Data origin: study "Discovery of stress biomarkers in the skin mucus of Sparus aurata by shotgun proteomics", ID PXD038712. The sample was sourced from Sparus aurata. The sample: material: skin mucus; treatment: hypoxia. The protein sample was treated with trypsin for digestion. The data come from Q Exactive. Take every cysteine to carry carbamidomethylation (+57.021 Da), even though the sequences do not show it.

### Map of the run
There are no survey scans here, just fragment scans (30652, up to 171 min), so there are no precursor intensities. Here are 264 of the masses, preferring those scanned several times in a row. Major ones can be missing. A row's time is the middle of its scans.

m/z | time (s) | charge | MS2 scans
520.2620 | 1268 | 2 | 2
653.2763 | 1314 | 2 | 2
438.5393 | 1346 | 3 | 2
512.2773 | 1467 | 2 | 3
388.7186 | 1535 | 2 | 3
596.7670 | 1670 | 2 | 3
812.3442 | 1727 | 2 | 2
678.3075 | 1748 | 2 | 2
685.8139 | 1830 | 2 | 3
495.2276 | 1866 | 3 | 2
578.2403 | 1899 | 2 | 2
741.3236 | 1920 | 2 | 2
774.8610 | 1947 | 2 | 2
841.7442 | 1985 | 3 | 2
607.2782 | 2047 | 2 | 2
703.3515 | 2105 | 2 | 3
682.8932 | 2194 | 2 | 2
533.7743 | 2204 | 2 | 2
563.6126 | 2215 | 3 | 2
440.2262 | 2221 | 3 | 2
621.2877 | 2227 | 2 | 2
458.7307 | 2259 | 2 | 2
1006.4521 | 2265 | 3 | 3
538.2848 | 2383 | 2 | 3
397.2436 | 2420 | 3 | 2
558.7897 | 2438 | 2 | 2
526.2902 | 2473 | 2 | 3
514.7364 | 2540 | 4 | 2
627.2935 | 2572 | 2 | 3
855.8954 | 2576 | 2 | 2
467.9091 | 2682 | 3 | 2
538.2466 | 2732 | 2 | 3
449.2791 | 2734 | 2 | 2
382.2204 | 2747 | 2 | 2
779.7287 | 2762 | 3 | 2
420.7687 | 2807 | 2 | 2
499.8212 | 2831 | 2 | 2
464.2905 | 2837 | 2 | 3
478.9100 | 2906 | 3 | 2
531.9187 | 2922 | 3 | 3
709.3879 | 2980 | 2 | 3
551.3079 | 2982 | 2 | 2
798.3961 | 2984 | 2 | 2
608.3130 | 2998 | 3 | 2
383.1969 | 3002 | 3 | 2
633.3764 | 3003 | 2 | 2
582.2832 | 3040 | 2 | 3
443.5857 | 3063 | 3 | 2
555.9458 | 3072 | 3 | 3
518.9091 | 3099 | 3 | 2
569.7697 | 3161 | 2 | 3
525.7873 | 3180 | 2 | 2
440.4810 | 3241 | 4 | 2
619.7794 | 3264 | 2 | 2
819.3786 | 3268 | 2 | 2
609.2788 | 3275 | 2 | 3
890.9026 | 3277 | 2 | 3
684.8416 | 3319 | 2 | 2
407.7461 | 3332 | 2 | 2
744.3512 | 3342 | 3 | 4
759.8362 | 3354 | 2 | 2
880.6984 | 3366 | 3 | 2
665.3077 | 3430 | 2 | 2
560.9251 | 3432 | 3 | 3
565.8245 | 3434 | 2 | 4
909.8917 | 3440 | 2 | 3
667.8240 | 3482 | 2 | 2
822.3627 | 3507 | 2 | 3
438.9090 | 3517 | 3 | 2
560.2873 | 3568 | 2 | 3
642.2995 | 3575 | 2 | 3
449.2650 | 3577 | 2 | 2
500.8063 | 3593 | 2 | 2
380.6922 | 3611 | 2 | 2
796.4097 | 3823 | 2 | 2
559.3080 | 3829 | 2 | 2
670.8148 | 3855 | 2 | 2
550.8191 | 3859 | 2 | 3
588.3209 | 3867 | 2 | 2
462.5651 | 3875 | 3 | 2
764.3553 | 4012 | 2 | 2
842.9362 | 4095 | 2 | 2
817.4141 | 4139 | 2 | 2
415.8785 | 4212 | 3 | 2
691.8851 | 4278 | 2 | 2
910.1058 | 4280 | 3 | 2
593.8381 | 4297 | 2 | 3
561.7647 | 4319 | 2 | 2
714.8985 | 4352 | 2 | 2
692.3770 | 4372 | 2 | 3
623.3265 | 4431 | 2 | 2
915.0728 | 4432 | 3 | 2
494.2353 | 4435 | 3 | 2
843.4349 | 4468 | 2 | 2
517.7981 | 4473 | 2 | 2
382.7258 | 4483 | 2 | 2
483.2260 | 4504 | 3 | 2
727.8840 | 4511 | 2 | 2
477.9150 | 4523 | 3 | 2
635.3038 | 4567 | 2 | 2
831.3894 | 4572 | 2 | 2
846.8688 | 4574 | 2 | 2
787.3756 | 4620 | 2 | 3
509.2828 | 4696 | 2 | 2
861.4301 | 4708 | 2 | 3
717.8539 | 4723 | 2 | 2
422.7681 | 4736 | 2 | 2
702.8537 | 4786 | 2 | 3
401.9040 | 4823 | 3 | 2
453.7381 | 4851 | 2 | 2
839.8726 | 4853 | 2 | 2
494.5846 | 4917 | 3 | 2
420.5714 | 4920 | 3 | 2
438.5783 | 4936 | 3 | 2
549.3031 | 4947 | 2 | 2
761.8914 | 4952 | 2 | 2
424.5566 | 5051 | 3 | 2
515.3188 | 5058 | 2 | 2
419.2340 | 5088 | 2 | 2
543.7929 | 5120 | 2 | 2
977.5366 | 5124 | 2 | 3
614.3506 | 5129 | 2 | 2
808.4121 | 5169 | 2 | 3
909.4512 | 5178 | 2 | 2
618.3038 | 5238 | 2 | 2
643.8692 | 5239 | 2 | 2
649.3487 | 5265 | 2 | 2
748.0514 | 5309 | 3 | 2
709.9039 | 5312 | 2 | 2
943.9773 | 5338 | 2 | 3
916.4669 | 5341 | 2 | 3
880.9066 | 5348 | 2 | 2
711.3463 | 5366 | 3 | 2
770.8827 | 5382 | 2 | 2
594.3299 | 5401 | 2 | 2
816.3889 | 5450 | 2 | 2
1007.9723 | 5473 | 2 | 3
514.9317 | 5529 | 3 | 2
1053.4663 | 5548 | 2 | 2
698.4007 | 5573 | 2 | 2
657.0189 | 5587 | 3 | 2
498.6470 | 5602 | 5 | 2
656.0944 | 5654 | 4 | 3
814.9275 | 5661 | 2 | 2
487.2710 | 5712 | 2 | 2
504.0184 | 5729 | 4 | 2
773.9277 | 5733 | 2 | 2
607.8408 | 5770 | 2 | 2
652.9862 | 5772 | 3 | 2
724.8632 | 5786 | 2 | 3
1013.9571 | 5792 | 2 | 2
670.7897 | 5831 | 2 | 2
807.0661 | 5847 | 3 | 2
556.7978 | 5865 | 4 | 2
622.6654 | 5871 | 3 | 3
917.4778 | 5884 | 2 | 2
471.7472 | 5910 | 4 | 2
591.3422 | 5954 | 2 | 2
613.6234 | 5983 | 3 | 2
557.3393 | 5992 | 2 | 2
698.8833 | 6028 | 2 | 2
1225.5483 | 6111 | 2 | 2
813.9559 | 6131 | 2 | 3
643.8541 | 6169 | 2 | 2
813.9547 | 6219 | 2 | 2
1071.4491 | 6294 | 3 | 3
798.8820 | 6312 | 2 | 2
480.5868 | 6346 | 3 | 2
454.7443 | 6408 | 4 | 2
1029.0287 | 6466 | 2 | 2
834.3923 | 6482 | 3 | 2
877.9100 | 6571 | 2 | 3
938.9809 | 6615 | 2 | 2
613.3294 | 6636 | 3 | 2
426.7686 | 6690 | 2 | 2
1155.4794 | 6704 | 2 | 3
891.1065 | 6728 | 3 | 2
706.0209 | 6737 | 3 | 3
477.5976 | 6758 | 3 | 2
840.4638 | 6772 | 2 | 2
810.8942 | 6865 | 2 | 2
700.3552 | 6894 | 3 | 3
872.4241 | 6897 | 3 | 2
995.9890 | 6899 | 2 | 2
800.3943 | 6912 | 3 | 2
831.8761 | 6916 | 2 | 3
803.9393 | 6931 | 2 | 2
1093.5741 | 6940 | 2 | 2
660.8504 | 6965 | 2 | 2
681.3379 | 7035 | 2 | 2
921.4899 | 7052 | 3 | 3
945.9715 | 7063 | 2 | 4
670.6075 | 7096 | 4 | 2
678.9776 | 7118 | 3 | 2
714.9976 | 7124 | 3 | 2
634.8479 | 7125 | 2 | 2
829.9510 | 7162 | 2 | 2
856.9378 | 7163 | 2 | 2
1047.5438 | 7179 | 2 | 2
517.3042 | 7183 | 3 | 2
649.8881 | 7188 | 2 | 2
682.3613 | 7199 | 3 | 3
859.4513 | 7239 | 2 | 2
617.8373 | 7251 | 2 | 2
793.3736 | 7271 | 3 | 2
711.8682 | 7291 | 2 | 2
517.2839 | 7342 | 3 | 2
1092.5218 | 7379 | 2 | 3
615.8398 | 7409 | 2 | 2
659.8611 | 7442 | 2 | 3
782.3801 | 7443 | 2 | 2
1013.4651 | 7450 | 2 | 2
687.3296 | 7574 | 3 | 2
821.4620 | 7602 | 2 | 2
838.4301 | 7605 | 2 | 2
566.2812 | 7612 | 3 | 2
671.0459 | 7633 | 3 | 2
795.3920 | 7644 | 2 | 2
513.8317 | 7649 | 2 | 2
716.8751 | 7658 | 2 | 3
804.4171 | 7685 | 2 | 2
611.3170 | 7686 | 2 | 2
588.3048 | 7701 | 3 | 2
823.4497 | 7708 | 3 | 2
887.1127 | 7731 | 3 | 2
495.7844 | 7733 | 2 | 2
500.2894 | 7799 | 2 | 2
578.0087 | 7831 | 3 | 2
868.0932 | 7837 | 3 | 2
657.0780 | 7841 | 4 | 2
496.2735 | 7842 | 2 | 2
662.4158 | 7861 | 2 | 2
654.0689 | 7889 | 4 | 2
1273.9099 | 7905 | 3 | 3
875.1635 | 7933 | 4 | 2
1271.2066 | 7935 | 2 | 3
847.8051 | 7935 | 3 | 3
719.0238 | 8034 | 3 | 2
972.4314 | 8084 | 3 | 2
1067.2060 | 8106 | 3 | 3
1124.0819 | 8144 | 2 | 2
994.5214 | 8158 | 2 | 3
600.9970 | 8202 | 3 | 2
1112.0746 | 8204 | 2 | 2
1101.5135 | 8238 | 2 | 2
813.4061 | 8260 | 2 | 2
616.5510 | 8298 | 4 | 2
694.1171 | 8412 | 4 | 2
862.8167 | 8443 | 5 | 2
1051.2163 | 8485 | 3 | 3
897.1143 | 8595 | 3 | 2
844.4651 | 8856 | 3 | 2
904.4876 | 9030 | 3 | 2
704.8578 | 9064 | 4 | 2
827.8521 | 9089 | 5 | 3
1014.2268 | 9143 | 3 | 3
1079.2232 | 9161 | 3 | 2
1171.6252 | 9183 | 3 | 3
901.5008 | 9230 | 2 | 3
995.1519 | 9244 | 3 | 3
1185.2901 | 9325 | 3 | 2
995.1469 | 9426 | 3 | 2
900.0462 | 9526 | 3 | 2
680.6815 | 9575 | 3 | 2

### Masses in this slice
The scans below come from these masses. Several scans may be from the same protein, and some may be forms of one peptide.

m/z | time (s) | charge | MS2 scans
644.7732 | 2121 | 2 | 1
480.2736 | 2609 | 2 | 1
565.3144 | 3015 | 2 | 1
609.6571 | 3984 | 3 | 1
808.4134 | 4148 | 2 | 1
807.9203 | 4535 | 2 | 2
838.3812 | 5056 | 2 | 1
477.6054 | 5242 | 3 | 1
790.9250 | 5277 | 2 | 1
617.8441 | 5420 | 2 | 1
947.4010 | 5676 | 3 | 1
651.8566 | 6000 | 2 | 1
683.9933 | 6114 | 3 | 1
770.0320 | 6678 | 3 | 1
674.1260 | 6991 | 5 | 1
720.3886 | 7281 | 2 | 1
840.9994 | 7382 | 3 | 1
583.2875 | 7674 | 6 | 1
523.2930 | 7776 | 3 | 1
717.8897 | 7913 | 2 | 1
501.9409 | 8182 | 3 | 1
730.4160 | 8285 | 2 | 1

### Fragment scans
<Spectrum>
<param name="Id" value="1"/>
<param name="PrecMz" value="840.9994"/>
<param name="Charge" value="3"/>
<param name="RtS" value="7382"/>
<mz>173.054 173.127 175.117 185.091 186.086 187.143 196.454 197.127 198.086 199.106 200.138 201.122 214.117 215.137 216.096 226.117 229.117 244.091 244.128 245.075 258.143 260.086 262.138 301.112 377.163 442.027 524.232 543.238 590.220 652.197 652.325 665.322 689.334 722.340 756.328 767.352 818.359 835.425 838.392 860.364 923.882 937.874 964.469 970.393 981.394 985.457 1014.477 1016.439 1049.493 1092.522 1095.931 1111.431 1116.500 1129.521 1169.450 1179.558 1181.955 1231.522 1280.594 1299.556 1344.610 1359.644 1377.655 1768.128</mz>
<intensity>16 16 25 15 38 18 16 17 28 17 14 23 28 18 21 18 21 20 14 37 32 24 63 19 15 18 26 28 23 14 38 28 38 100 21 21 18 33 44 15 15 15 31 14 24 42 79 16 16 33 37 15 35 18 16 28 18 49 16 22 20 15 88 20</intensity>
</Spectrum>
Fragment ions: 262.138 is y2 +DK; 377.163 is y3 +D; 524.232 is y4 +F; 652.325 is y5 +K; 767.352 is y6 +D; 838.392 is y7 +A; 985.457 is y8 +F; 1116.500 is y9 +M; 1231.522 is y10 +D; 1344.610 is y11 +L; 923.882 is y15++; 981.394 is y16++ +D; 1095.931 is y19++ +GGD; 1181.955 is y21++ +GD; 216.096 is b3 +ASG; 244.128 is y2-H2O; 198.086 is b3-H2O; 260.086 is int(SGD)
Possible sequences: {"ASGDGGDDEEDELDMFADKFDDK": "99%"}
Protein: CD2 antigen cytoplasmic tail-binding protein 2 (cd2bp2, A0A671YD74)

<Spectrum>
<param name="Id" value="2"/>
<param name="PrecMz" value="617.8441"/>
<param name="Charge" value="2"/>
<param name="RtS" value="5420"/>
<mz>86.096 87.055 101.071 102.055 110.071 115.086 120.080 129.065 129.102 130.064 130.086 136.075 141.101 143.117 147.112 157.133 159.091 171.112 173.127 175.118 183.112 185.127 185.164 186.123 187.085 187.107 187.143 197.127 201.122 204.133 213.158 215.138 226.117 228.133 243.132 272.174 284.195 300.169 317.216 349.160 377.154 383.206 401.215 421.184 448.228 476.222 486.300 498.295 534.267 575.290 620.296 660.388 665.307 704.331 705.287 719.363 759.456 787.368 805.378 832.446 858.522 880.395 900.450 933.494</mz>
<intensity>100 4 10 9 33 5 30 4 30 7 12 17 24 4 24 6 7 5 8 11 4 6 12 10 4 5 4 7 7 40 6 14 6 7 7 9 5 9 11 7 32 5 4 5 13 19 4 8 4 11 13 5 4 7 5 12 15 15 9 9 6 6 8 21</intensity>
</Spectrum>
Fragment ions: 147.112 is y1 +K; 204.133 is y2 +G; 317.216 is y3 +I; 660.388 is y6 +ETL; 759.456 is y7 +V; 858.522 is y8 +V; 498.295 is y9++ +H; 377.154 is b3 +[Gln->pyro-Glu]-QQH; 476.222 is b4 +V; 575.290 is b5 +V; 704.331 is b6 +E; 805.378 is b7 +T; 129.102 is y1-H2O; 130.086 is y1-NH3; 186.123 is y2-H2O; 187.107 is y2-NH3; 787.368 is b7-H2O; 900.450 is b8-H2O; 349.160 is a3; 448.228 is a4; 143.117 is int(IG-CO); 171.112 is int(IG); 187.143 is int(TL-CO); 197.127 is int(TL-H2O); 215.138 is int(TL); 284.195 is int(LIG); 86.096 is imm(L/I); 101.071 is imm(Q); 102.055 is imm(E); 110.071 is imm(H)
Possible sequences: {"[Gln->pyro-Glu]-QQHVVETLIGK": "99%"}
Protein: T-complex protein 1 subunit epsilon (CCT5, A0A671XH78)

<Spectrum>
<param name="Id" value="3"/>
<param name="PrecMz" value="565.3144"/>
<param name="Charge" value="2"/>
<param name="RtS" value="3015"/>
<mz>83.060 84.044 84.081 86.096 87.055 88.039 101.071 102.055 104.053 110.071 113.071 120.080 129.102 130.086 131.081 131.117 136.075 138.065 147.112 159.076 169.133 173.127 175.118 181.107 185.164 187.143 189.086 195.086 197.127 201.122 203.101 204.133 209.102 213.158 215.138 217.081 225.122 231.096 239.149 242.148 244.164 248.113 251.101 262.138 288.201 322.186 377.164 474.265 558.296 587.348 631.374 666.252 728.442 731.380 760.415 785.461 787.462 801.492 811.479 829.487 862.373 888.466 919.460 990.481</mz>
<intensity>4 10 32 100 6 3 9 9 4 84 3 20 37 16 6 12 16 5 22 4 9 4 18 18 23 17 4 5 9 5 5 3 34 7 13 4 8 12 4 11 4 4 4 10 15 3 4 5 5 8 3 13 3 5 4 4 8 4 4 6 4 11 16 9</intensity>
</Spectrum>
Fragment ions: 175.118 is y1 +R; 288.201 is y2 +L; 631.374 is y5 +ITE; 760.415 is y6 +E; 888.466 is y7 +Q; 242.148 is b2 +LQ; 225.122 is b2-NH3; 84.044 is imm(E-H2O); 86.096 is imm(L/I); 101.071 is imm(Q); 102.055 is imm(E)
Possible sequences: {"LQQEITELR": "98%"}
Protein: a variant or close relative of Tripartite motif-containing protein 16-like (A0A671WRW1)

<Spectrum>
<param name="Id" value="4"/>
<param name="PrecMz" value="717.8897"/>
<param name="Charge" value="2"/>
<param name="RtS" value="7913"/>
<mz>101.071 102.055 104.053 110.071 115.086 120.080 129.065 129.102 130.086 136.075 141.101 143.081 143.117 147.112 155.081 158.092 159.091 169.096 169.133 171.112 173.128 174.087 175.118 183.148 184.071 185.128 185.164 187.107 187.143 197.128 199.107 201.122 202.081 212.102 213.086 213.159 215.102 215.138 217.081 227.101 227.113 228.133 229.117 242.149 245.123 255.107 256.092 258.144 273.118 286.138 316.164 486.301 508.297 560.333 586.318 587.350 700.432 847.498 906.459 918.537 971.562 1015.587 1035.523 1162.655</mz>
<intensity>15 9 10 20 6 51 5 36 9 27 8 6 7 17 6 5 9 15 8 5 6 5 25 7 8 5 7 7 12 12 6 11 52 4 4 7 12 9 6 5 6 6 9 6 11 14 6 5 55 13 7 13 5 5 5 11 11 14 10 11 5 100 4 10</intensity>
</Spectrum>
Fragment ions: 175.118 is y1 +R; 486.301 is y4 +PTL; 587.350 is y5 +T; 700.432 is y6 +L; 847.498 is y7 +F; 918.537 is y8 +A; 1015.587 is y9 +P; 508.297 is y9++; 1162.655 is y10 +F; 202.081 is b2 +NS; 273.118 is b3 +A; 158.092 is y1-NH3; 184.071 is b2-H2O; 255.107 is b3-H2O; 256.092 is b3-NH3; 174.087 is a2; 245.123 is a3; 141.101 is int(PA-CO); 169.096 is int(PA); 171.112 is int(TP-CO); 187.143 is int(LT-CO); 197.128 is int(LT-H2O); 199.107 is int(TP); 215.138 is int(LT); 316.164 is int(AFP); 120.080 is imm(F)
Possible sequences: {"NSAFPAFLTPTLR": "99%"}
Protein: Huntingtin (HTT, A0A671YLK0)

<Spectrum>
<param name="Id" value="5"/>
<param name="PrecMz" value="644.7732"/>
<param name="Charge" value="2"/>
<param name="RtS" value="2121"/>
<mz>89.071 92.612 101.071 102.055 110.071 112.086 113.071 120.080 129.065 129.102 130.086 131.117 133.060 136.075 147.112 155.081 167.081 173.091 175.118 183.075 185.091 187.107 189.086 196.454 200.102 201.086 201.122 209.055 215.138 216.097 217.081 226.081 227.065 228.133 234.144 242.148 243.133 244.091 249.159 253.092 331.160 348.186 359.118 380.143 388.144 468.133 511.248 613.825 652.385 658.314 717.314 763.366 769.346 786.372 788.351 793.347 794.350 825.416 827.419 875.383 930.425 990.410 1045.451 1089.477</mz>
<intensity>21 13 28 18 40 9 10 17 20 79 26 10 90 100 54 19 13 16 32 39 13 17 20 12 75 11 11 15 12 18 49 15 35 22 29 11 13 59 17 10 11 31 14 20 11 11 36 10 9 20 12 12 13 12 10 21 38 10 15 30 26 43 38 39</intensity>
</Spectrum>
Fragment ions: 147.112 is y1 +K; 234.144 is y2 +S; 348.186 is y3 +N; 511.248 is y4 +Y; 658.314 is y5 +F; 786.372 is y6 +Q; 930.425 is y8 +GS; 1045.451 is y9 +D; 244.091 is b2 +DQ; 359.118 is b3 +D; 129.102 is y1-H2O; 130.086 is y1-NH3; 331.160 is y3-NH3; 769.346 is y6-NH3; 226.081 is b2-H2O; 227.065 is b2-NH3; 216.097 is a2; 388.144 is int(QDGS); 101.071 is imm(Q); 120.080 is imm(F); 136.075 is imm(Y)
Possible sequences: {"DQDGSQFYNSK": "99%"}
Protein: CD2 antigen cytoplasmic tail-binding protein 2 (cd2bp2, A0A671YD74)
Further peaks fit a co-eluting peptide: AQVDSAYEYSR [z=2] - 175.118 is y1; 200.102 is b2; 717.314 is y5; 788.351 is y6; 875.383 is y7; 990.410 is y8; 1089.477 is y9

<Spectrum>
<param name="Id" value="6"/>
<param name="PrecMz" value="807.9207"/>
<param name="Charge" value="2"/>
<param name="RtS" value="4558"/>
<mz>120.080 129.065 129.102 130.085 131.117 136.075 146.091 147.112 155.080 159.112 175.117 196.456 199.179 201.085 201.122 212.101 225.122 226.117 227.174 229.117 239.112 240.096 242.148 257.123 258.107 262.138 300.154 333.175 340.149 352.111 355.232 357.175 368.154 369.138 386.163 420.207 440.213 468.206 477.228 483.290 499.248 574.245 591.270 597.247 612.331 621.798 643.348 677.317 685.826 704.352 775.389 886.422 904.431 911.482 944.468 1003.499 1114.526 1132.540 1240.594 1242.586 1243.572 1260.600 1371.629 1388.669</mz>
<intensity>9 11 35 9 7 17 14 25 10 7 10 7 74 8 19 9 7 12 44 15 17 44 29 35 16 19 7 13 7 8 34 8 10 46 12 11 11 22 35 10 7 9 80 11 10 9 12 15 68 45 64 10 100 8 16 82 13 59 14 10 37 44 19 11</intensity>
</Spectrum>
Fragment ions: 147.112 is y1 +K; 262.138 is y2 +D; 333.175 is y3 +A; 420.207 is y4 +S; 477.228 is y5 +G; 591.270 is y6 +N; 704.352 is y7 +I; 775.389 is y8 +A; 904.431 is y9 +E; 1003.499 is y10 +V; 1132.540 is y11 +E; 1260.600 is y12 +Q; 1388.669 is y13 +Q; 227.174 is b2 +LL; 355.232 is b3 +Q; 483.290 is b4 +Q; 612.331 is b5 +E; 911.482 is b8 +VEA; 129.102 is y1-H2O; 130.085 is y1-NH3; 574.245 is y6-NH3; 886.422 is y9-H2O; 1114.526 is y11-H2O; 1242.586 is y12-H2O; 1243.572 is y12-NH3; 621.798 is y12-H2O++; 1371.629 is y13-NH3; 685.826 is y13-H2O++; 199.179 is a2; 201.085 is int(EA); 201.122 is int(EV-CO); 229.117 is int(EV); 240.096 is int(QE-H2O); 242.148 is int(LQ); 257.123 is int(QQ); 258.107 is int(QE); 300.154 is int(VEA); 357.175 is int(QEV); 368.154 is int(QQE-H2O); 386.163 is int(QQE); 499.248 is int(LQQE)
Possible sequences: {"LLQQEVEAINGSADK": "99%"}
Protein: Tripartite motif-containing protein 16-like (A0A671WRW1)

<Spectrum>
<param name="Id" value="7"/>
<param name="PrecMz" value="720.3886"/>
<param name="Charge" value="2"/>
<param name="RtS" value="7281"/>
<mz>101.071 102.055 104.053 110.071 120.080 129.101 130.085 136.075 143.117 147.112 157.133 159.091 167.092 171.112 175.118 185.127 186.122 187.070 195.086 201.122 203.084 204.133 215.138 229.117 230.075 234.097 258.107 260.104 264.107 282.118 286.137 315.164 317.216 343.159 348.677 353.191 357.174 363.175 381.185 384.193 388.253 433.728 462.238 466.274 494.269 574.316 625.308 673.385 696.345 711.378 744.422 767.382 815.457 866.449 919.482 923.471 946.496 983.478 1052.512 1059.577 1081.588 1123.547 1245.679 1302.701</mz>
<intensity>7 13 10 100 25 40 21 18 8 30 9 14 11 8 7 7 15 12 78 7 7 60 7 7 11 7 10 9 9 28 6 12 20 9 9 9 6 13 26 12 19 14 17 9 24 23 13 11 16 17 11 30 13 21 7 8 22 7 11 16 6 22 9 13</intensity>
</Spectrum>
Fragment ions: 147.112 is y1 +K; 204.133 is y2 +G; 317.216 is y3 +I; 388.253 is y4 +A; 574.316 is y6 +GE; 673.385 is y7 +V; 744.422 is y8 +A; 815.457 is y9 +A; 946.496 is y10 +M; 1059.577 is y11 +I; 1245.679 is y13 +SV; 1302.701 is y14 +G; 195.086 is b2 +HG; 282.118 is b3 +S; 381.185 is b4 +V; 494.269 is b5 +I; 625.308 is b6 +M; 696.345 is b7 +A; 348.677 is b7++; 767.382 is b8 +A; 384.193 is b8++; 866.449 is b9 +V; 433.728 is b9++; 923.471 is b10 +G; 462.238 is b10++; 1052.512 is b11 +E; 1123.547 is b12 +A; 129.101 is y1-H2O; 130.085 is y1-NH3; 186.122 is y2-H2O; 264.107 is b3-H2O; 363.175 is b4-H2O; 167.092 is a2; 353.191 is a4; 466.274 is a5; 711.378 is parent-H2O++; 143.117 is int(AV-CO); 157.133 is int(AI-CO); 171.112 is int(AV); 185.127 is int(AI); 187.070 is int(GE); 203.084 is int(MA); 258.107 is int(GEA); 286.137 is int(VGE); 357.174 is int(AVGE); 102.055 is imm(E); 104.053 is imm(M); 110.071 is imm(H)
Possible sequences: {"HGSVIMAAVGEAIGK": "99%"}
Protein: Alpha-2 globin (Q19LH2)

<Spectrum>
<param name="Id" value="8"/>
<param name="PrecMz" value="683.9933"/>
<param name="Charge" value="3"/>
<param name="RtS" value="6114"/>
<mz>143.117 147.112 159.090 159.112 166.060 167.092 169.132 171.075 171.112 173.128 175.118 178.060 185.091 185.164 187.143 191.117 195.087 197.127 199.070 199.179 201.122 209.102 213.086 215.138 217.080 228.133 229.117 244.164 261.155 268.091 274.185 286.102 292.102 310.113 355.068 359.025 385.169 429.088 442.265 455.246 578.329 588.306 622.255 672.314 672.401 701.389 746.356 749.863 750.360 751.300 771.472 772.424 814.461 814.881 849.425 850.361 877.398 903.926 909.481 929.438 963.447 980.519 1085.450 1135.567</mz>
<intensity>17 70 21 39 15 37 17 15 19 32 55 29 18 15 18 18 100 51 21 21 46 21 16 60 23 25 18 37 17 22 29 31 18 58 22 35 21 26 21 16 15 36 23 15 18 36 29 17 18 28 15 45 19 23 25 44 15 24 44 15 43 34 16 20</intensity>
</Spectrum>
Fragment ions: 175.118 is y1 +R; 274.185 is y2 +V; 588.306 is y5 +GQE; 701.389 is y6 +I; 772.424 is y7 +A; 909.481 is y8 +H; 455.246 is y8++; 980.519 is y9 +A; 749.863 is y14++; 195.087 is b2 +GH; 310.113 is b3 +D; 292.102 is b3-H2O; 167.092 is a2; 750.360 is y14++ 13C
Possible sequences: {"GHDIEGMMAQAHAIGQEVR": "99%"}
Protein: Keratin, type 1, gene c5 (krt1-c5, A0A671YCE0) (or a close relative)

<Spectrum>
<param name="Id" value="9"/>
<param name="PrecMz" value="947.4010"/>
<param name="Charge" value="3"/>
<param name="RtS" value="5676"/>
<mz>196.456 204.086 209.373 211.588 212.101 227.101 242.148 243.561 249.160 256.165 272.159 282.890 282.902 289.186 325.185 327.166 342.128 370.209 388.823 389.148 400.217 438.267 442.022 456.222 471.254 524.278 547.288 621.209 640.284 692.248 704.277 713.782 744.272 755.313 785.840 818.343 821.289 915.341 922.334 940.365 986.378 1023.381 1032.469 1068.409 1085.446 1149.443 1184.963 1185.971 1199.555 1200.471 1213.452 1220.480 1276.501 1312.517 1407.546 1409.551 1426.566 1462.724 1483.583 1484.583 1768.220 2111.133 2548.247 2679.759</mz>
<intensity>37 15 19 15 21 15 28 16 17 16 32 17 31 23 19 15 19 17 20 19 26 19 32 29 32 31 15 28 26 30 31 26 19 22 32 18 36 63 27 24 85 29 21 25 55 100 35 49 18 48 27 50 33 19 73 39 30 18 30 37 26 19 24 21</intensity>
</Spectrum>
Fragment ions: 640.284 is y5; 755.313 is y6 +D; 915.341 is y7 +C; 986.378 is y8 +A; 1085.446 is y9 +V; 1200.471 is y10 +D; 1426.566 is y12 +PE; 713.782 is y12++; 1483.583 is y13 +G; 1149.443 is y20++; 1184.963 is y21++ +A; 1220.480 is y22++ +A; 272.159 is b3 +TGL; 400.217 is b4 +Q; 471.254 is b5 +A; 1068.409 is y9-NH3; 1409.551 is y12-NH3; 524.278 is b6-H2O; 227.101 is int(PE); 242.148 is int(LQ); 342.128 is int(PED); 370.209 is int(GLQA); 744.272 is int(PADHCY); 1484.583 is y13 13C
Possible sequences: {"TGLQAAPADHCYAGPEDVACDFCTGR as its M+1 isotope": "90%"}
Protein: a variant or close relative of Tripartite motif-containing protein 16-like (A0A671WRW1)

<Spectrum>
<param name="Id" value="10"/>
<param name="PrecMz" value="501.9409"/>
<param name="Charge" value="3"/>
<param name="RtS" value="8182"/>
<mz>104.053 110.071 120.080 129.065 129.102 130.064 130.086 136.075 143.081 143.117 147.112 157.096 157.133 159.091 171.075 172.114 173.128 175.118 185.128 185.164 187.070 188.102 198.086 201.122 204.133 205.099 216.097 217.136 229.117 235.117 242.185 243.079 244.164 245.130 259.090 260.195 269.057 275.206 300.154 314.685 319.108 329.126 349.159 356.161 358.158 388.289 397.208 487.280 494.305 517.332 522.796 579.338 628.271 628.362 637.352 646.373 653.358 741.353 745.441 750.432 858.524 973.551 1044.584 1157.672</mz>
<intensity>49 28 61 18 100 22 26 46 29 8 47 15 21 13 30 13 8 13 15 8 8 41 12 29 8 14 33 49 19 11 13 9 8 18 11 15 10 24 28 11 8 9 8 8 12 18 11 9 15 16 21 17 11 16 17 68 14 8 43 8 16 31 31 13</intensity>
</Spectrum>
Fragment ions: 147.112 is y1 +K; 275.206 is y2 +K; 388.289 is y3 +L; 517.332 is y4 +E; 646.373 is y5 +E; 745.441 is y6 +V; 858.524 is y7 +L; 973.551 is y8 +D; 487.280 is y8++; 1044.584 is y9 +A; 522.796 is y9++; 1157.672 is y10 +L; 579.338 is y10++; 216.097 is b2 +NT; 129.102 is y1-H2O; 130.086 is y1-NH3; 628.362 is y5-H2O; 314.685 is y5-H2O++; 198.086 is b2-H2O; 329.126 is b3-H2O; 628.271 is b6-H2O; 741.353 is b7-H2O; 188.102 is a2; 157.133 is int(LA-CO); 185.128 is int(LA); 187.070 is int(AD); 201.122 is int(DL-CO); 217.136 is int(ML-CO); 229.117 is int(DL); 242.185 is int(LK); 245.130 is int(ML); 259.090 is int(EE); 300.154 is int(LAD); 358.158 is int(VEE); 104.053 is imm(M)
Possible sequences: {"NTMLADLVEELKK": "99%"}
Protein: a variant or close relative of Tripartite motif-containing protein 16-like (A0A671WRW1)

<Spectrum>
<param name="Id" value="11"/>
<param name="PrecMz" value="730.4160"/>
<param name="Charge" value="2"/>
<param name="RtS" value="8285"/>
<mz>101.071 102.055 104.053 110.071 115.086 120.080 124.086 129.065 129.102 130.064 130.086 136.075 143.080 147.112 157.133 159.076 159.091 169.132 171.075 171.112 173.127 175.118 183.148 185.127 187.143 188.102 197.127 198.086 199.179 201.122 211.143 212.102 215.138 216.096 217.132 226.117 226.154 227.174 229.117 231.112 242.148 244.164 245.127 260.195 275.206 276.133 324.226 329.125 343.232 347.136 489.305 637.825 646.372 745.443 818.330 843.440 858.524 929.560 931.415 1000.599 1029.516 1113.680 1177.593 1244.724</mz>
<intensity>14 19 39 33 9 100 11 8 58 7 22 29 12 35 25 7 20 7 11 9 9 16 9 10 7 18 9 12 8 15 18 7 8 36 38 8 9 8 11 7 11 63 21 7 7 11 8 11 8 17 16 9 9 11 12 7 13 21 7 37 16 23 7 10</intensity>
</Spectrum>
Fragment ions: 147.112 is y1 +K; 275.206 is y2 +K; 646.372 is y5 +EEL; 745.443 is y6 +V; 858.524 is y7 +L; 929.560 is y8 +A; 1000.599 is y9 +A; 1113.680 is y10 +L; 1244.724 is y11 +M; 216.096 is b2 +NT; 347.136 is b3 +M; 129.102 is y1-H2O; 130.086 is y1-NH3; 198.086 is b2-H2O; 329.125 is b3-H2O; 188.102 is a2; 102.055 is imm(E); 104.053 is imm(M)
Possible sequences: {"NTMLAALVEELKK": "99%"}
Protein: a variant or close relative of Tripartite motif-containing protein 16-like (A0A671WRW1)

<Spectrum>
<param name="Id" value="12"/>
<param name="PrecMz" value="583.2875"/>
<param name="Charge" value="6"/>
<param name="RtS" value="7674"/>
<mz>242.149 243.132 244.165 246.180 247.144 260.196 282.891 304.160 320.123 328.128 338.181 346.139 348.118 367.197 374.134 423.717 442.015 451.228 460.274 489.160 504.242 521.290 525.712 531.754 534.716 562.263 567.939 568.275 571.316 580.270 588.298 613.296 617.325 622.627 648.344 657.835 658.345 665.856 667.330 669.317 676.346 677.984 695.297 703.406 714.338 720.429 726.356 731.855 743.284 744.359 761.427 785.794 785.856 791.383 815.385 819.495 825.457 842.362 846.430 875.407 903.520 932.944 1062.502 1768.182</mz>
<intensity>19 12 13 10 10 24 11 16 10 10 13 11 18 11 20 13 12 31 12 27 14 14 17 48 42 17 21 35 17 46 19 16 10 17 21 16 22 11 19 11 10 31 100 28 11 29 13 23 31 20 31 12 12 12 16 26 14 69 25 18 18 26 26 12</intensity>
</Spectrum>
Fragment ions: 260.196 is y2 +IK; 521.290 is y5 +SSS; 658.345 is y6 +H; 846.430 is y8 +ST; 423.717 is y8++; 588.298 is y11++ +LSE; 667.330 is y13++ +SA; 1062.502 is b9; 531.754 is b9++; 669.317 is b11++ +QF; 567.939 is b14+++ +LHN; 932.944 is b15++ +Y; 568.275 is b14+++ 13C
Possible sequences: {"KLSHTEDHNQFLHNYPSLSALSESTHSSSIK": "90%"}
Protein: Tripartite motif-containing protein 16-like (A0A671WRW1)

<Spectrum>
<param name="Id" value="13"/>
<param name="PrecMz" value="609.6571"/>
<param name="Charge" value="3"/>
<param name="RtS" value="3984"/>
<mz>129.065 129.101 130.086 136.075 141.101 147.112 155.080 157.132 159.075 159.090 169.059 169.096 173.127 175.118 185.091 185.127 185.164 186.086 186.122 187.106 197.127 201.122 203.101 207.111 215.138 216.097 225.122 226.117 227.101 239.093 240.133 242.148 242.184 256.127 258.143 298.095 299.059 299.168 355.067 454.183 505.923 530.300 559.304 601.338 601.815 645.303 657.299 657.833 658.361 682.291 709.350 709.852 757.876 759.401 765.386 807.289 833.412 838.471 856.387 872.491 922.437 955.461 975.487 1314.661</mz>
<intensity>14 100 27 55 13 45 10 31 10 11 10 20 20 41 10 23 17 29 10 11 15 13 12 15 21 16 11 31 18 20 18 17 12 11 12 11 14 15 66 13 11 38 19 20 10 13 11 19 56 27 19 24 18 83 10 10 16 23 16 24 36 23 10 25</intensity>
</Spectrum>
Fragment ions: 147.112 is y1 +K; 975.487 is y8; 1314.661 is y11 +PEI; 657.833 is y11++; 185.127 is b2 +LA; 242.148 is b3 +G; 129.101 is y1-H2O; 130.086 is y1-NH3; 157.132 is a2; 136.075 is imm(Y)
Possible sequences: {"LAGSIAPEIYGHEDVKK": "90%"}
Protein: DNA replication licensing factor MCM7 (MCM7, A0A671XX92)

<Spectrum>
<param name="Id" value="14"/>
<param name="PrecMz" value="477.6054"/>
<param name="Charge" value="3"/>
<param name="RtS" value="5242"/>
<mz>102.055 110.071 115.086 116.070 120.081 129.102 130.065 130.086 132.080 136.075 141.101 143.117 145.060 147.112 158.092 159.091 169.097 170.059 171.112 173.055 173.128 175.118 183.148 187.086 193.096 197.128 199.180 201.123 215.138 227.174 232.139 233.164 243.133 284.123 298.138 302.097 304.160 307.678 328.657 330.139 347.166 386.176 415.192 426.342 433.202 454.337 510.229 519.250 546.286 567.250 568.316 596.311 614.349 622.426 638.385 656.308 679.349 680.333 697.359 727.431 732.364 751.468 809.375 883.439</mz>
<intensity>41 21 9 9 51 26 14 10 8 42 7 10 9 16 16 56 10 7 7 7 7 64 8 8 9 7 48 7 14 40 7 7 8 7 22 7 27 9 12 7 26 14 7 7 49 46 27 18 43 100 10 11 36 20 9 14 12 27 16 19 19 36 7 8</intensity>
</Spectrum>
Fragment ions: 175.118 is y1 +R; 347.166 is y3 +GD; 510.229 is y4 +Y; 567.250 is y5 +G; 680.333 is y6 +L; 809.375 is y7 +E; 454.337 is b4; 622.426 is b6 +PA; 751.468 is b7 +E; 158.092 is y1-NH3; 330.139 is y3-NH3; 426.342 is a4; 298.138 is int(PAE); 102.055 is imm(E); 136.075 is imm(Y)
Possible sequences: {"KLVIPAELGYGDR": "99%"}
Protein: peptidylprolyl isomerase (FKBP2, A0A671YQ54)
Further peaks fit a co-eluting peptide: DNRPLTWIEER [z=3] - 304.160 is y2; 386.176 is b3; 433.202 is y3; 546.286 is y4; 596.311 is b5; 697.359 is b6; 732.364 is y5; 883.439 is b7

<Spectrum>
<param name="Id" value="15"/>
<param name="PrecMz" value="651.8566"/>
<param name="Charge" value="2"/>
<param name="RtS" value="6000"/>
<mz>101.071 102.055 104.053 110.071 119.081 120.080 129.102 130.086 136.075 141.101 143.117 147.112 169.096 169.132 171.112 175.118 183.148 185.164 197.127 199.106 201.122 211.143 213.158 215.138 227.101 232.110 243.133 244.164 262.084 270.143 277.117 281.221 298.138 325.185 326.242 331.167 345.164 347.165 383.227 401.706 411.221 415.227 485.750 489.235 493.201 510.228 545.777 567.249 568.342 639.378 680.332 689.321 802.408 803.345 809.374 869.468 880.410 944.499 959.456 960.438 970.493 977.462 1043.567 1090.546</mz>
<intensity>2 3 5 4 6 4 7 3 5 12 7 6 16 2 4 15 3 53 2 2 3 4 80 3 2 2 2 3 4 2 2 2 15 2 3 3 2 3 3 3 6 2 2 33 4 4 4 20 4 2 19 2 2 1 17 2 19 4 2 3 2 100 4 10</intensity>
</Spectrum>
Against scan 14, the neutral mass is about 128.10 Da lighter. Recurring here: scan 14's y1, y3, y4, y5, y6 and y7. Shifted by that mass: scan 14's b4 to 326.242 (b3 here).
Fragment ions: 175.118 is y1 +R; 347.165 is y3 +GD; 510.228 is y4 +Y; 567.249 is y5 +G; 680.332 is y6 +L; 809.374 is y7 +E; 880.410 is y8 +A; 977.462 is y9 +P; 489.235 is y9++; 1090.546 is y10 +I; 545.777 is y10++; 213.158 is b2 +LV; 326.242 is b3 +I; 493.201 is y4-NH3; 959.456 is y9-H2O; 960.438 is y9-NH3; 185.164 is a2; 141.101 is int(PA-CO); 143.117 is int(LG-CO); 169.096 is int(PA); 171.112 is int(LG); 183.148 is int(IP-CO); 211.143 is int(IP); 215.138 is int(EL-CO); 243.133 is int(EL); 298.138 is int(PAE); 411.221 is int(IPAE); 102.055 is imm(E); 136.075 is imm(Y)
Possible sequences: {"LVIPAELGYGDR": "99%"}
Protein: peptidylprolyl isomerase (FKBP2, A0A671YQ54)

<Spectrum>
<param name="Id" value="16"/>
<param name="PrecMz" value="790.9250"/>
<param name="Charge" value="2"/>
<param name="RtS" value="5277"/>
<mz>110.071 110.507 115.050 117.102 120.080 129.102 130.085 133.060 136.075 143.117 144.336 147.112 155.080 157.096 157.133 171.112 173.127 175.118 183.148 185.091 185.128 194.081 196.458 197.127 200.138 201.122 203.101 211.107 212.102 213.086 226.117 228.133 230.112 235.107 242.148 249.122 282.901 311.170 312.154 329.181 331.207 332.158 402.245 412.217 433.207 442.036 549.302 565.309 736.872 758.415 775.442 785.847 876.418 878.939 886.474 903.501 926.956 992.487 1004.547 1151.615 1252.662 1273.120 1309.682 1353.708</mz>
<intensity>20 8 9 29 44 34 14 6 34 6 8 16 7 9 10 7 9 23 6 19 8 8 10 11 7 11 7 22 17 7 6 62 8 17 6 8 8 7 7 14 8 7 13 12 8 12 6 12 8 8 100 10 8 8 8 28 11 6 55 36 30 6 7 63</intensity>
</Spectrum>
Fragment ions: 175.118 is y1 +R; 331.207 is y3 +GV; 402.245 is y4 +A; 565.309 is y5 +Y; 775.442 is y7 +PL; 903.501 is y8 +Q; 1004.547 is y9 +T; 1151.615 is y10 +F; 1252.662 is y11 +T; 1353.708 is y12 +T; 228.133 is b2 +VQ; 329.181 is b3 +T; 758.415 is y7-NH3; 886.474 is y8-NH3; 211.107 is b2-NH3; 311.170 is b3-H2O; 312.154 is b3-NH3; 412.217 is b4-H2O; 200.138 is a2; 129.102 is int(GV-CO); 157.096 is int(GV); 185.091 is int(TT-H2O); 203.101 is int(TT); 212.102 is int(QT-H2O); 226.117 is int(QP); 230.112 is int(QT); 235.107 is int(YA); 249.122 is int(TF); 120.080 is imm(F); 136.075 is imm(Y)
Possible sequences: {"VQTTFTQPLYAGVR": "99%"}
Protein: a variant or close relative of Tripartite motif-containing protein 16-like (A0A671WRW1)

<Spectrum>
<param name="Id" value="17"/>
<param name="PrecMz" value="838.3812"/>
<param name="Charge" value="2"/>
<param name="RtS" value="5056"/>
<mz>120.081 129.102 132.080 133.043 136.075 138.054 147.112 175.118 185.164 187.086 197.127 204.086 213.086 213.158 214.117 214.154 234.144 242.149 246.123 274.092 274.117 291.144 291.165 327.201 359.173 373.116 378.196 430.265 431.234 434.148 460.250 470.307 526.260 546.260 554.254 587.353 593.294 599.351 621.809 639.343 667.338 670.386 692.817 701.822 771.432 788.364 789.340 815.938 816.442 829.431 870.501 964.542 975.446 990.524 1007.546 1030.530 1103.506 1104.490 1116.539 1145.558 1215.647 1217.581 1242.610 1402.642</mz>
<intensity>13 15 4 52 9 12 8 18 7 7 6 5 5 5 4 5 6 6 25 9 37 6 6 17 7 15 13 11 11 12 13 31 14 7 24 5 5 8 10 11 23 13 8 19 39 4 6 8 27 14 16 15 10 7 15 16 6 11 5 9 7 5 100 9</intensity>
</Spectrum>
Fragment ions: 175.118 is y1 +R; 470.307 is y4 +PVV; 599.351 is y5 +E; 670.386 is y6 +A; 771.432 is y7 +T; 870.501 is y8 +V; 1030.530 is y9 +C; 1145.558 is y10 +D; 1242.610 is y11 +P; 621.809 is y11++; 1402.642 is y12 +C; 701.822 is y12++; 274.117 is b2 +SW; 434.148 is b3 +C; 692.817 is y12-H2O++; 246.123 is a2; 197.127 is int(PV); 213.086 is int(PD); 373.116 is int(CPD); 133.043 is imm(C(cam))
Possible sequences: {"SWCPDCVTAEPVVR": "99%"}
Protein: Thioredoxin domain-containing protein 17 (TXNDC17, A0A671TLT8)

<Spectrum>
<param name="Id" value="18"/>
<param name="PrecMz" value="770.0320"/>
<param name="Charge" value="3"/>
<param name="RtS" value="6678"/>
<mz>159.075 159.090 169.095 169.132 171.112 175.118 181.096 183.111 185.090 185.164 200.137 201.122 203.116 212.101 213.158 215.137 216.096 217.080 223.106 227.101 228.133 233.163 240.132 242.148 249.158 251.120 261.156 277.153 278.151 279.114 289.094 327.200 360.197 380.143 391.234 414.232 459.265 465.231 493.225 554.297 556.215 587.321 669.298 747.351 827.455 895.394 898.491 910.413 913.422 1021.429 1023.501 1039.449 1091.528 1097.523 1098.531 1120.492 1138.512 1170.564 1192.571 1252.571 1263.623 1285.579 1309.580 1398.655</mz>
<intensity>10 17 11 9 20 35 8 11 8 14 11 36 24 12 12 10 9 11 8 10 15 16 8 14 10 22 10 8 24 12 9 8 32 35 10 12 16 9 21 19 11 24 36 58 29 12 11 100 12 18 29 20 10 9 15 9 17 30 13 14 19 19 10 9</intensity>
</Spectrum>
Fragment ions: 175.118 is y1 +R; 360.197 is y3 +GQ; 459.265 is y4 +V; 587.321 is y5 +Q; 747.351 is y6 +C; 910.413 is y7 +Y; 1023.501 is y8 +I; 1170.564 is y9 +F; 556.215 is b5; 669.298 is b6 +L; 895.394 is b8 +PE; 1039.449 is b10 +GS; 1138.512 is b11 +V; 1285.579 is b12 +F; 1398.655 is b13 +I; 1021.429 is b10-H2O; 1120.492 is b11-H2O; 159.075 is a2; 200.137 is int(QV-CO); 227.101 is int(PE); 228.133 is int(QV); 233.163 is int(FI-CO); 249.158 is int(IY-CO); 261.156 is int(FI); 277.153 is int(IY); 289.094 is int(CQ)
Possible sequences: {"GEMTHLPEGSVFIYCQVGQR": "99%"}
Protein: Thioredoxin domain-containing protein 17 (TXNDC17, A0A671TLT8)

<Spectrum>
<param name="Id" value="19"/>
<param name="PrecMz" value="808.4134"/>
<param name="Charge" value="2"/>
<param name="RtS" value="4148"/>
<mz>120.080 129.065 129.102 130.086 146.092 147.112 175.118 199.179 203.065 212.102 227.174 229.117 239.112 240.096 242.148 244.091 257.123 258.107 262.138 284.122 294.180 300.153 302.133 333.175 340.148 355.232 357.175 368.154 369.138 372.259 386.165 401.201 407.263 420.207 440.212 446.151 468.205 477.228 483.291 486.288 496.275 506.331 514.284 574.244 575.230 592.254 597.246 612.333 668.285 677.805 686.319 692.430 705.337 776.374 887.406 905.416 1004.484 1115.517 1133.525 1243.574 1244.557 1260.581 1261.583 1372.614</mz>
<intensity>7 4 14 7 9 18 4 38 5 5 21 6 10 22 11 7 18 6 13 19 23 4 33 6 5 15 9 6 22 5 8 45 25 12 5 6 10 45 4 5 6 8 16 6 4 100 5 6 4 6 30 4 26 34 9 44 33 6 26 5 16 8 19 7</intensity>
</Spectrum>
Relative to scan 6, the neutral mass is about 0.99 Da heavier. The peaks in common include that scan's b3, b4, b5, y1, y2, y3, y4 and y5. Shifted by that mass: scan 6's y6 to 592.254, y7 to 705.337, y8 to 776.374, y9 to 905.416, y10 to 1004.484.
Fragment ions: 147.112 is y1 +K; 262.138 is y2 +D; 333.175 is y3 +A; 420.207 is y4 +S; 477.228 is y5 +G; 592.254 is y6 +N[Deamidated]; 705.337 is y7 +I; 776.374 is y8 +A; 905.416 is y9 +E; 1004.484 is y10 +V; 1133.525 is y11 +E; 1261.583 is y12 +Q; 227.174 is b2 +LL; 355.232 is b3 +Q; 483.291 is b4 +Q; 612.333 is b5 +E; 129.102 is y1-H2O; 130.086 is y1-NH3; 574.244 is y6-H2O; 575.230 is y6-NH3; 887.406 is y9-H2O; 1115.517 is y11-H2O; 1243.574 is y12-H2O; 1244.557 is y12-NH3; 1372.614 is y13-NH3; 686.319 is y13-H2O++; 199.179 is a2; 229.117 is int(EV); 240.096 is int(QE-H2O); 242.148 is int(LQ); 257.123 is int(QQ); 258.107 is int(QE); 300.153 is int(VEA); 357.175 is int(QEV); 368.154 is int(QQE-H2O); 386.165 is int(QQE)
Possible sequences: {"LLQQEVEAIN[Deamidated]GSADK": "99%"}
Protein: Tripartite motif-containing protein 16-like (A0A671WRW1)

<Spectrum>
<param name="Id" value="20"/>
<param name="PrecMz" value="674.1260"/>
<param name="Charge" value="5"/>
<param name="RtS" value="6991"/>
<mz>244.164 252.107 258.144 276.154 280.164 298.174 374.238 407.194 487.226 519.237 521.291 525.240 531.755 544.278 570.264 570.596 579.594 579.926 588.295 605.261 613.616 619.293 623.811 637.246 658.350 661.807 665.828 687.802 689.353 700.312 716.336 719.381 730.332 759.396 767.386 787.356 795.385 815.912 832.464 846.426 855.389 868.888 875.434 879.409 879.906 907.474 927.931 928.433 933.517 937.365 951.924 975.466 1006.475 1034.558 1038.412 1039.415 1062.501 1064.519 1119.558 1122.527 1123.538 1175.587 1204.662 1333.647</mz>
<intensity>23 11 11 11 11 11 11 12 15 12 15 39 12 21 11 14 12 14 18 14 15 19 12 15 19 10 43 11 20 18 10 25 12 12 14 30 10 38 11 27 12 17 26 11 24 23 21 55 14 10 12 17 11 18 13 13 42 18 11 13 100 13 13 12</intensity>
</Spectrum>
Relative to scan 12, the neutral mass is about 128.09 Da lighter. Recurring here: scan 12's y5, y6, y8 and y11++. Moved by the same mass, divided by the ion's charge: scan 12's b11++ to 605.261 (b10++ here), b14+++ to 525.240 (b13+++ here), b15++ to 868.888 (b14++ here).
Fragment ions: 521.291 is y5; 658.350 is y6 +H; 759.396 is y7 +T; 846.426 is y8 +S; 975.466 is y9 +E; 1062.501 is y10 +S; 531.755 is y10++; 1175.587 is y11 +L; 588.295 is y11++; 623.811 is y12++ +A; 1333.647 is y13 +S; 767.386 is y15++ +SL; 815.912 is y16++ +P; 544.278 is y16+++; 605.261 is b10++; 661.807 is b11++ +L; 730.332 is b12++ +H; 487.226 is b12+++; 787.356 is b13++ +N; 525.240 is b13+++; 868.888 is b14++ +Y; 579.594 is b14+++; 951.924 is b16-H2O++; 280.164 is int(PSL-H2O); 298.174 is int(PSL); 579.926 is b14+++ 13C
Possible sequences: {"LSHTEDHNQFLHNYPSLSALSESTHSSSIK": "99%"}
Protein: Tripartite motif-containing protein 16-like (A0A671WRW1)

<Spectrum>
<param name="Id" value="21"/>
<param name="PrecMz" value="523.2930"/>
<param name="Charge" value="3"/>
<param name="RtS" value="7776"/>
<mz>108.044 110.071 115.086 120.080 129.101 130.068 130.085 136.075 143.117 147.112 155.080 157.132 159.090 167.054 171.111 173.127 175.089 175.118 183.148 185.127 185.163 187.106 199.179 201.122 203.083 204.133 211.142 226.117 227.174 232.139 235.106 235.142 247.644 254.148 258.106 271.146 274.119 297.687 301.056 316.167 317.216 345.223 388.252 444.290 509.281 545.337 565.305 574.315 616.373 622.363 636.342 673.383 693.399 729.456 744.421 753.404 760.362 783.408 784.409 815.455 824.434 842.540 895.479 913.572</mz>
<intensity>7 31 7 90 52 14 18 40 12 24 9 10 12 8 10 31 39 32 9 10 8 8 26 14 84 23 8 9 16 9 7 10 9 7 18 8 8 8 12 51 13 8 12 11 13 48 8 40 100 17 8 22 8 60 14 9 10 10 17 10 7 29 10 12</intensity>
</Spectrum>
Relative to scan 7, this peptide measures about 128.09 Da heavier. Recurring here: scan 7's y1, y2, y3, y4, y6, y7, y8 and y9. Shifted by that mass: that scan's b4 to 509.281 (b5 here), b5 to 622.363 (b6 here), b6 to 753.404 (b7 here), b7 to 824.434 (b8 here), b8 to 895.479 (b9 here).
Fragment ions: 147.112 is y1 +K; 204.133 is y2 +G; 317.216 is y3 +I; 388.252 is y4 +A; 574.315 is y6 +GE; 673.383 is y7 +V; 744.421 is y8 +A; 815.455 is y9 +A; 509.281 is b5; 622.363 is b6 +I; 753.404 is b7 +M; 824.434 is b8 +A; 895.479 is b9 +A; 129.101 is y1-H2O; 130.085 is y1-NH3; 187.106 is y2-NH3; 258.106 is int(GEA); 274.119 is int(MAA); 316.167 is int(IMA); 110.071 is imm(H)
Possible sequences: {"KHGSVIMAAVGEAIGK": "99%"}
Protein: Alpha-2 globin (Q19LH2)

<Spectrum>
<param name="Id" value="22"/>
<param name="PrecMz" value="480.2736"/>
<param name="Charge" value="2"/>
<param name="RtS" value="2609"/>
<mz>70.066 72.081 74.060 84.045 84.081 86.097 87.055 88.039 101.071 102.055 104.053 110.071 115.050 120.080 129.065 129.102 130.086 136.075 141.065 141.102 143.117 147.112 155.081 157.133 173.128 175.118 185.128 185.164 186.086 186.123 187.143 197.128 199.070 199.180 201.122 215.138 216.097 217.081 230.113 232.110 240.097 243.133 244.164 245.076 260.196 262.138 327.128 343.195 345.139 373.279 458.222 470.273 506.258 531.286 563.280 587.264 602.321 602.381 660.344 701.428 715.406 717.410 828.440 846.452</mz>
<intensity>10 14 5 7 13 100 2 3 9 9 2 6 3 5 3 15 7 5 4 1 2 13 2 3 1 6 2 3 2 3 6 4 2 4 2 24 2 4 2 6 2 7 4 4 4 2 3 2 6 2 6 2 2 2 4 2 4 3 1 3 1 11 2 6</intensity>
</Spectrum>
Fragment ions: 147.112 is y1 +K; 260.196 is y2 +I; 373.279 is y3 +L; 602.381 is y5 +TQ; 717.410 is y6 +D; 846.452 is y7 +E; 243.133 is b2 +LE; 587.264 is b5 +DTQ; 129.102 is y1-H2O; 130.086 is y1-NH3; 828.440 is y7-H2O; 215.138 is a2; 199.070 is int(DT-H2O); 217.081 is int(DT); 230.113 is int(TQ); 245.076 is int(ED); 327.128 is int(DTQ-H2O); 343.195 is int(TQL); 345.139 is int(DTQ); 458.222 is int(DTQL); 74.060 is imm(T); 84.045 is imm(E-H2O); 84.081 is imm(K-NH3); 86.097 is imm(L/I); 88.039 is imm(D); 101.071 is imm(Q); 102.055 is imm(E)
Possible sequences: {"LEDTQLIK": "99%"}
Protein: T-complex protein 1 subunit epsilon (CCT5, A0A671XH78)

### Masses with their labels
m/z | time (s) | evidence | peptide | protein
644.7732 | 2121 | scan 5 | DQDGSQFYNSK | cd2bp2
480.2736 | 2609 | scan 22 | LEDTQLIK | CCT5
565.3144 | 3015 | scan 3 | LQQEITELR | a variant or close relative of Tripartite motif-containing protein 16-like (A0A671WRW1)
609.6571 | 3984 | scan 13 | LAGSIAPEIYGHEDVKK | MCM7
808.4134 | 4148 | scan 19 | LLQQEVEAIN[Deamidated]GSADK | Tripartite motif-containing protein 16-like (A0A671WRW1)
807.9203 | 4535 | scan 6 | LLQQEVEAINGSADK | Tripartite motif-containing protein 16-like (A0A671WRW1)
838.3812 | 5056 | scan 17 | SWCPDCVTAEPVVR | TXNDC17
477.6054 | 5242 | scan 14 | KLVIPAELGYGDR | FKBP2
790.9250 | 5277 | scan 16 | VQTTFTQPLYAGVR | a variant or close relative of Tripartite motif-containing protein 16-like (A0A671WRW1)
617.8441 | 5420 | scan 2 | [Gln->pyro-Glu]-QQHVVETLIGK | CCT5
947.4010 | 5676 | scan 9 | TGLQAAPADHCYAGPEDVACDFCTGR as its M+1 isotope | a variant or close relative of Tripartite motif-containing protein 16-like (A0A671WRW1)
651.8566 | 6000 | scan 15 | LVIPAELGYGDR | FKBP2
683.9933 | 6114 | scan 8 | GHDIEGMMAQAHAIGQEVR | krt1-c5 (or a close relative)
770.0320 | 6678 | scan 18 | GEMTHLPEGSVFIYCQVGQR | TXNDC17
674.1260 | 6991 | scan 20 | LSHTEDHNQFLHNYPSLSALSESTHSSSIK | Tripartite motif-containing protein 16-like (A0A671WRW1)
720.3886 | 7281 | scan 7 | HGSVIMAAVGEAIGK | Alpha-2 globin (Q19LH2)
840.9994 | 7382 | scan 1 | ASGDGGDDEEDELDMFADKFDDK | cd2bp2
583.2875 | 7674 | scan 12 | KLSHTEDHNQFLHNYPSLSALSESTHSSSIK | Tripartite motif-containing protein 16-like (A0A671WRW1)
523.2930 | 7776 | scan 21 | KHGSVIMAAVGEAIGK | Alpha-2 globin (Q19LH2)
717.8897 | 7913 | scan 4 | NSAFPAFLTPTLR | HTT
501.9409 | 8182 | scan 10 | NTMLADLVEELKK | a variant or close relative of Tripartite motif-containing protein 16-like (A0A671WRW1)
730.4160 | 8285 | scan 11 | NTMLAALVEELKK | a variant or close relative of Tripartite motif-containing protein 16-like (A0A671WRW1)

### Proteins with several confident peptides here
- Scans 1 and 5: 2 peptides of CD2 antigen cytoplasmic tail-binding protein 2 (cd2bp2, A0A671YD74). These scans cover residues 282-304 and 363-373 of its 381 residues.
- Scans 2 and 22: 2 peptides of T-complex protein 1 subunit epsilon (CCT5, A0A671XH78). These scans cover residues 219-226 and 503-513 of its 541 residues.
- Scans 3, 6, 9, 10, 11, 12, 16, 19 and 20: 8 peptides of Tripartite motif-containing protein 16-like (A0A671WRW1) or of its close relatives.
- Scans 7 and 21: 2 peptides of Alpha-2 globin (Q19LH2). These scans cover residues 59-74 of its 143 residues.
- Scans 14 and 15: 2 peptides of peptidylprolyl isomerase (FKBP2, A0A671YQ54). These scans cover residues 99-111 of its 123 residues.
- Scans 17 and 18: 2 peptides of Thioredoxin domain-containing protein 17 (TXNDC17, A0A671TLT8). These scans cover residues 41-74 of its 123 residues.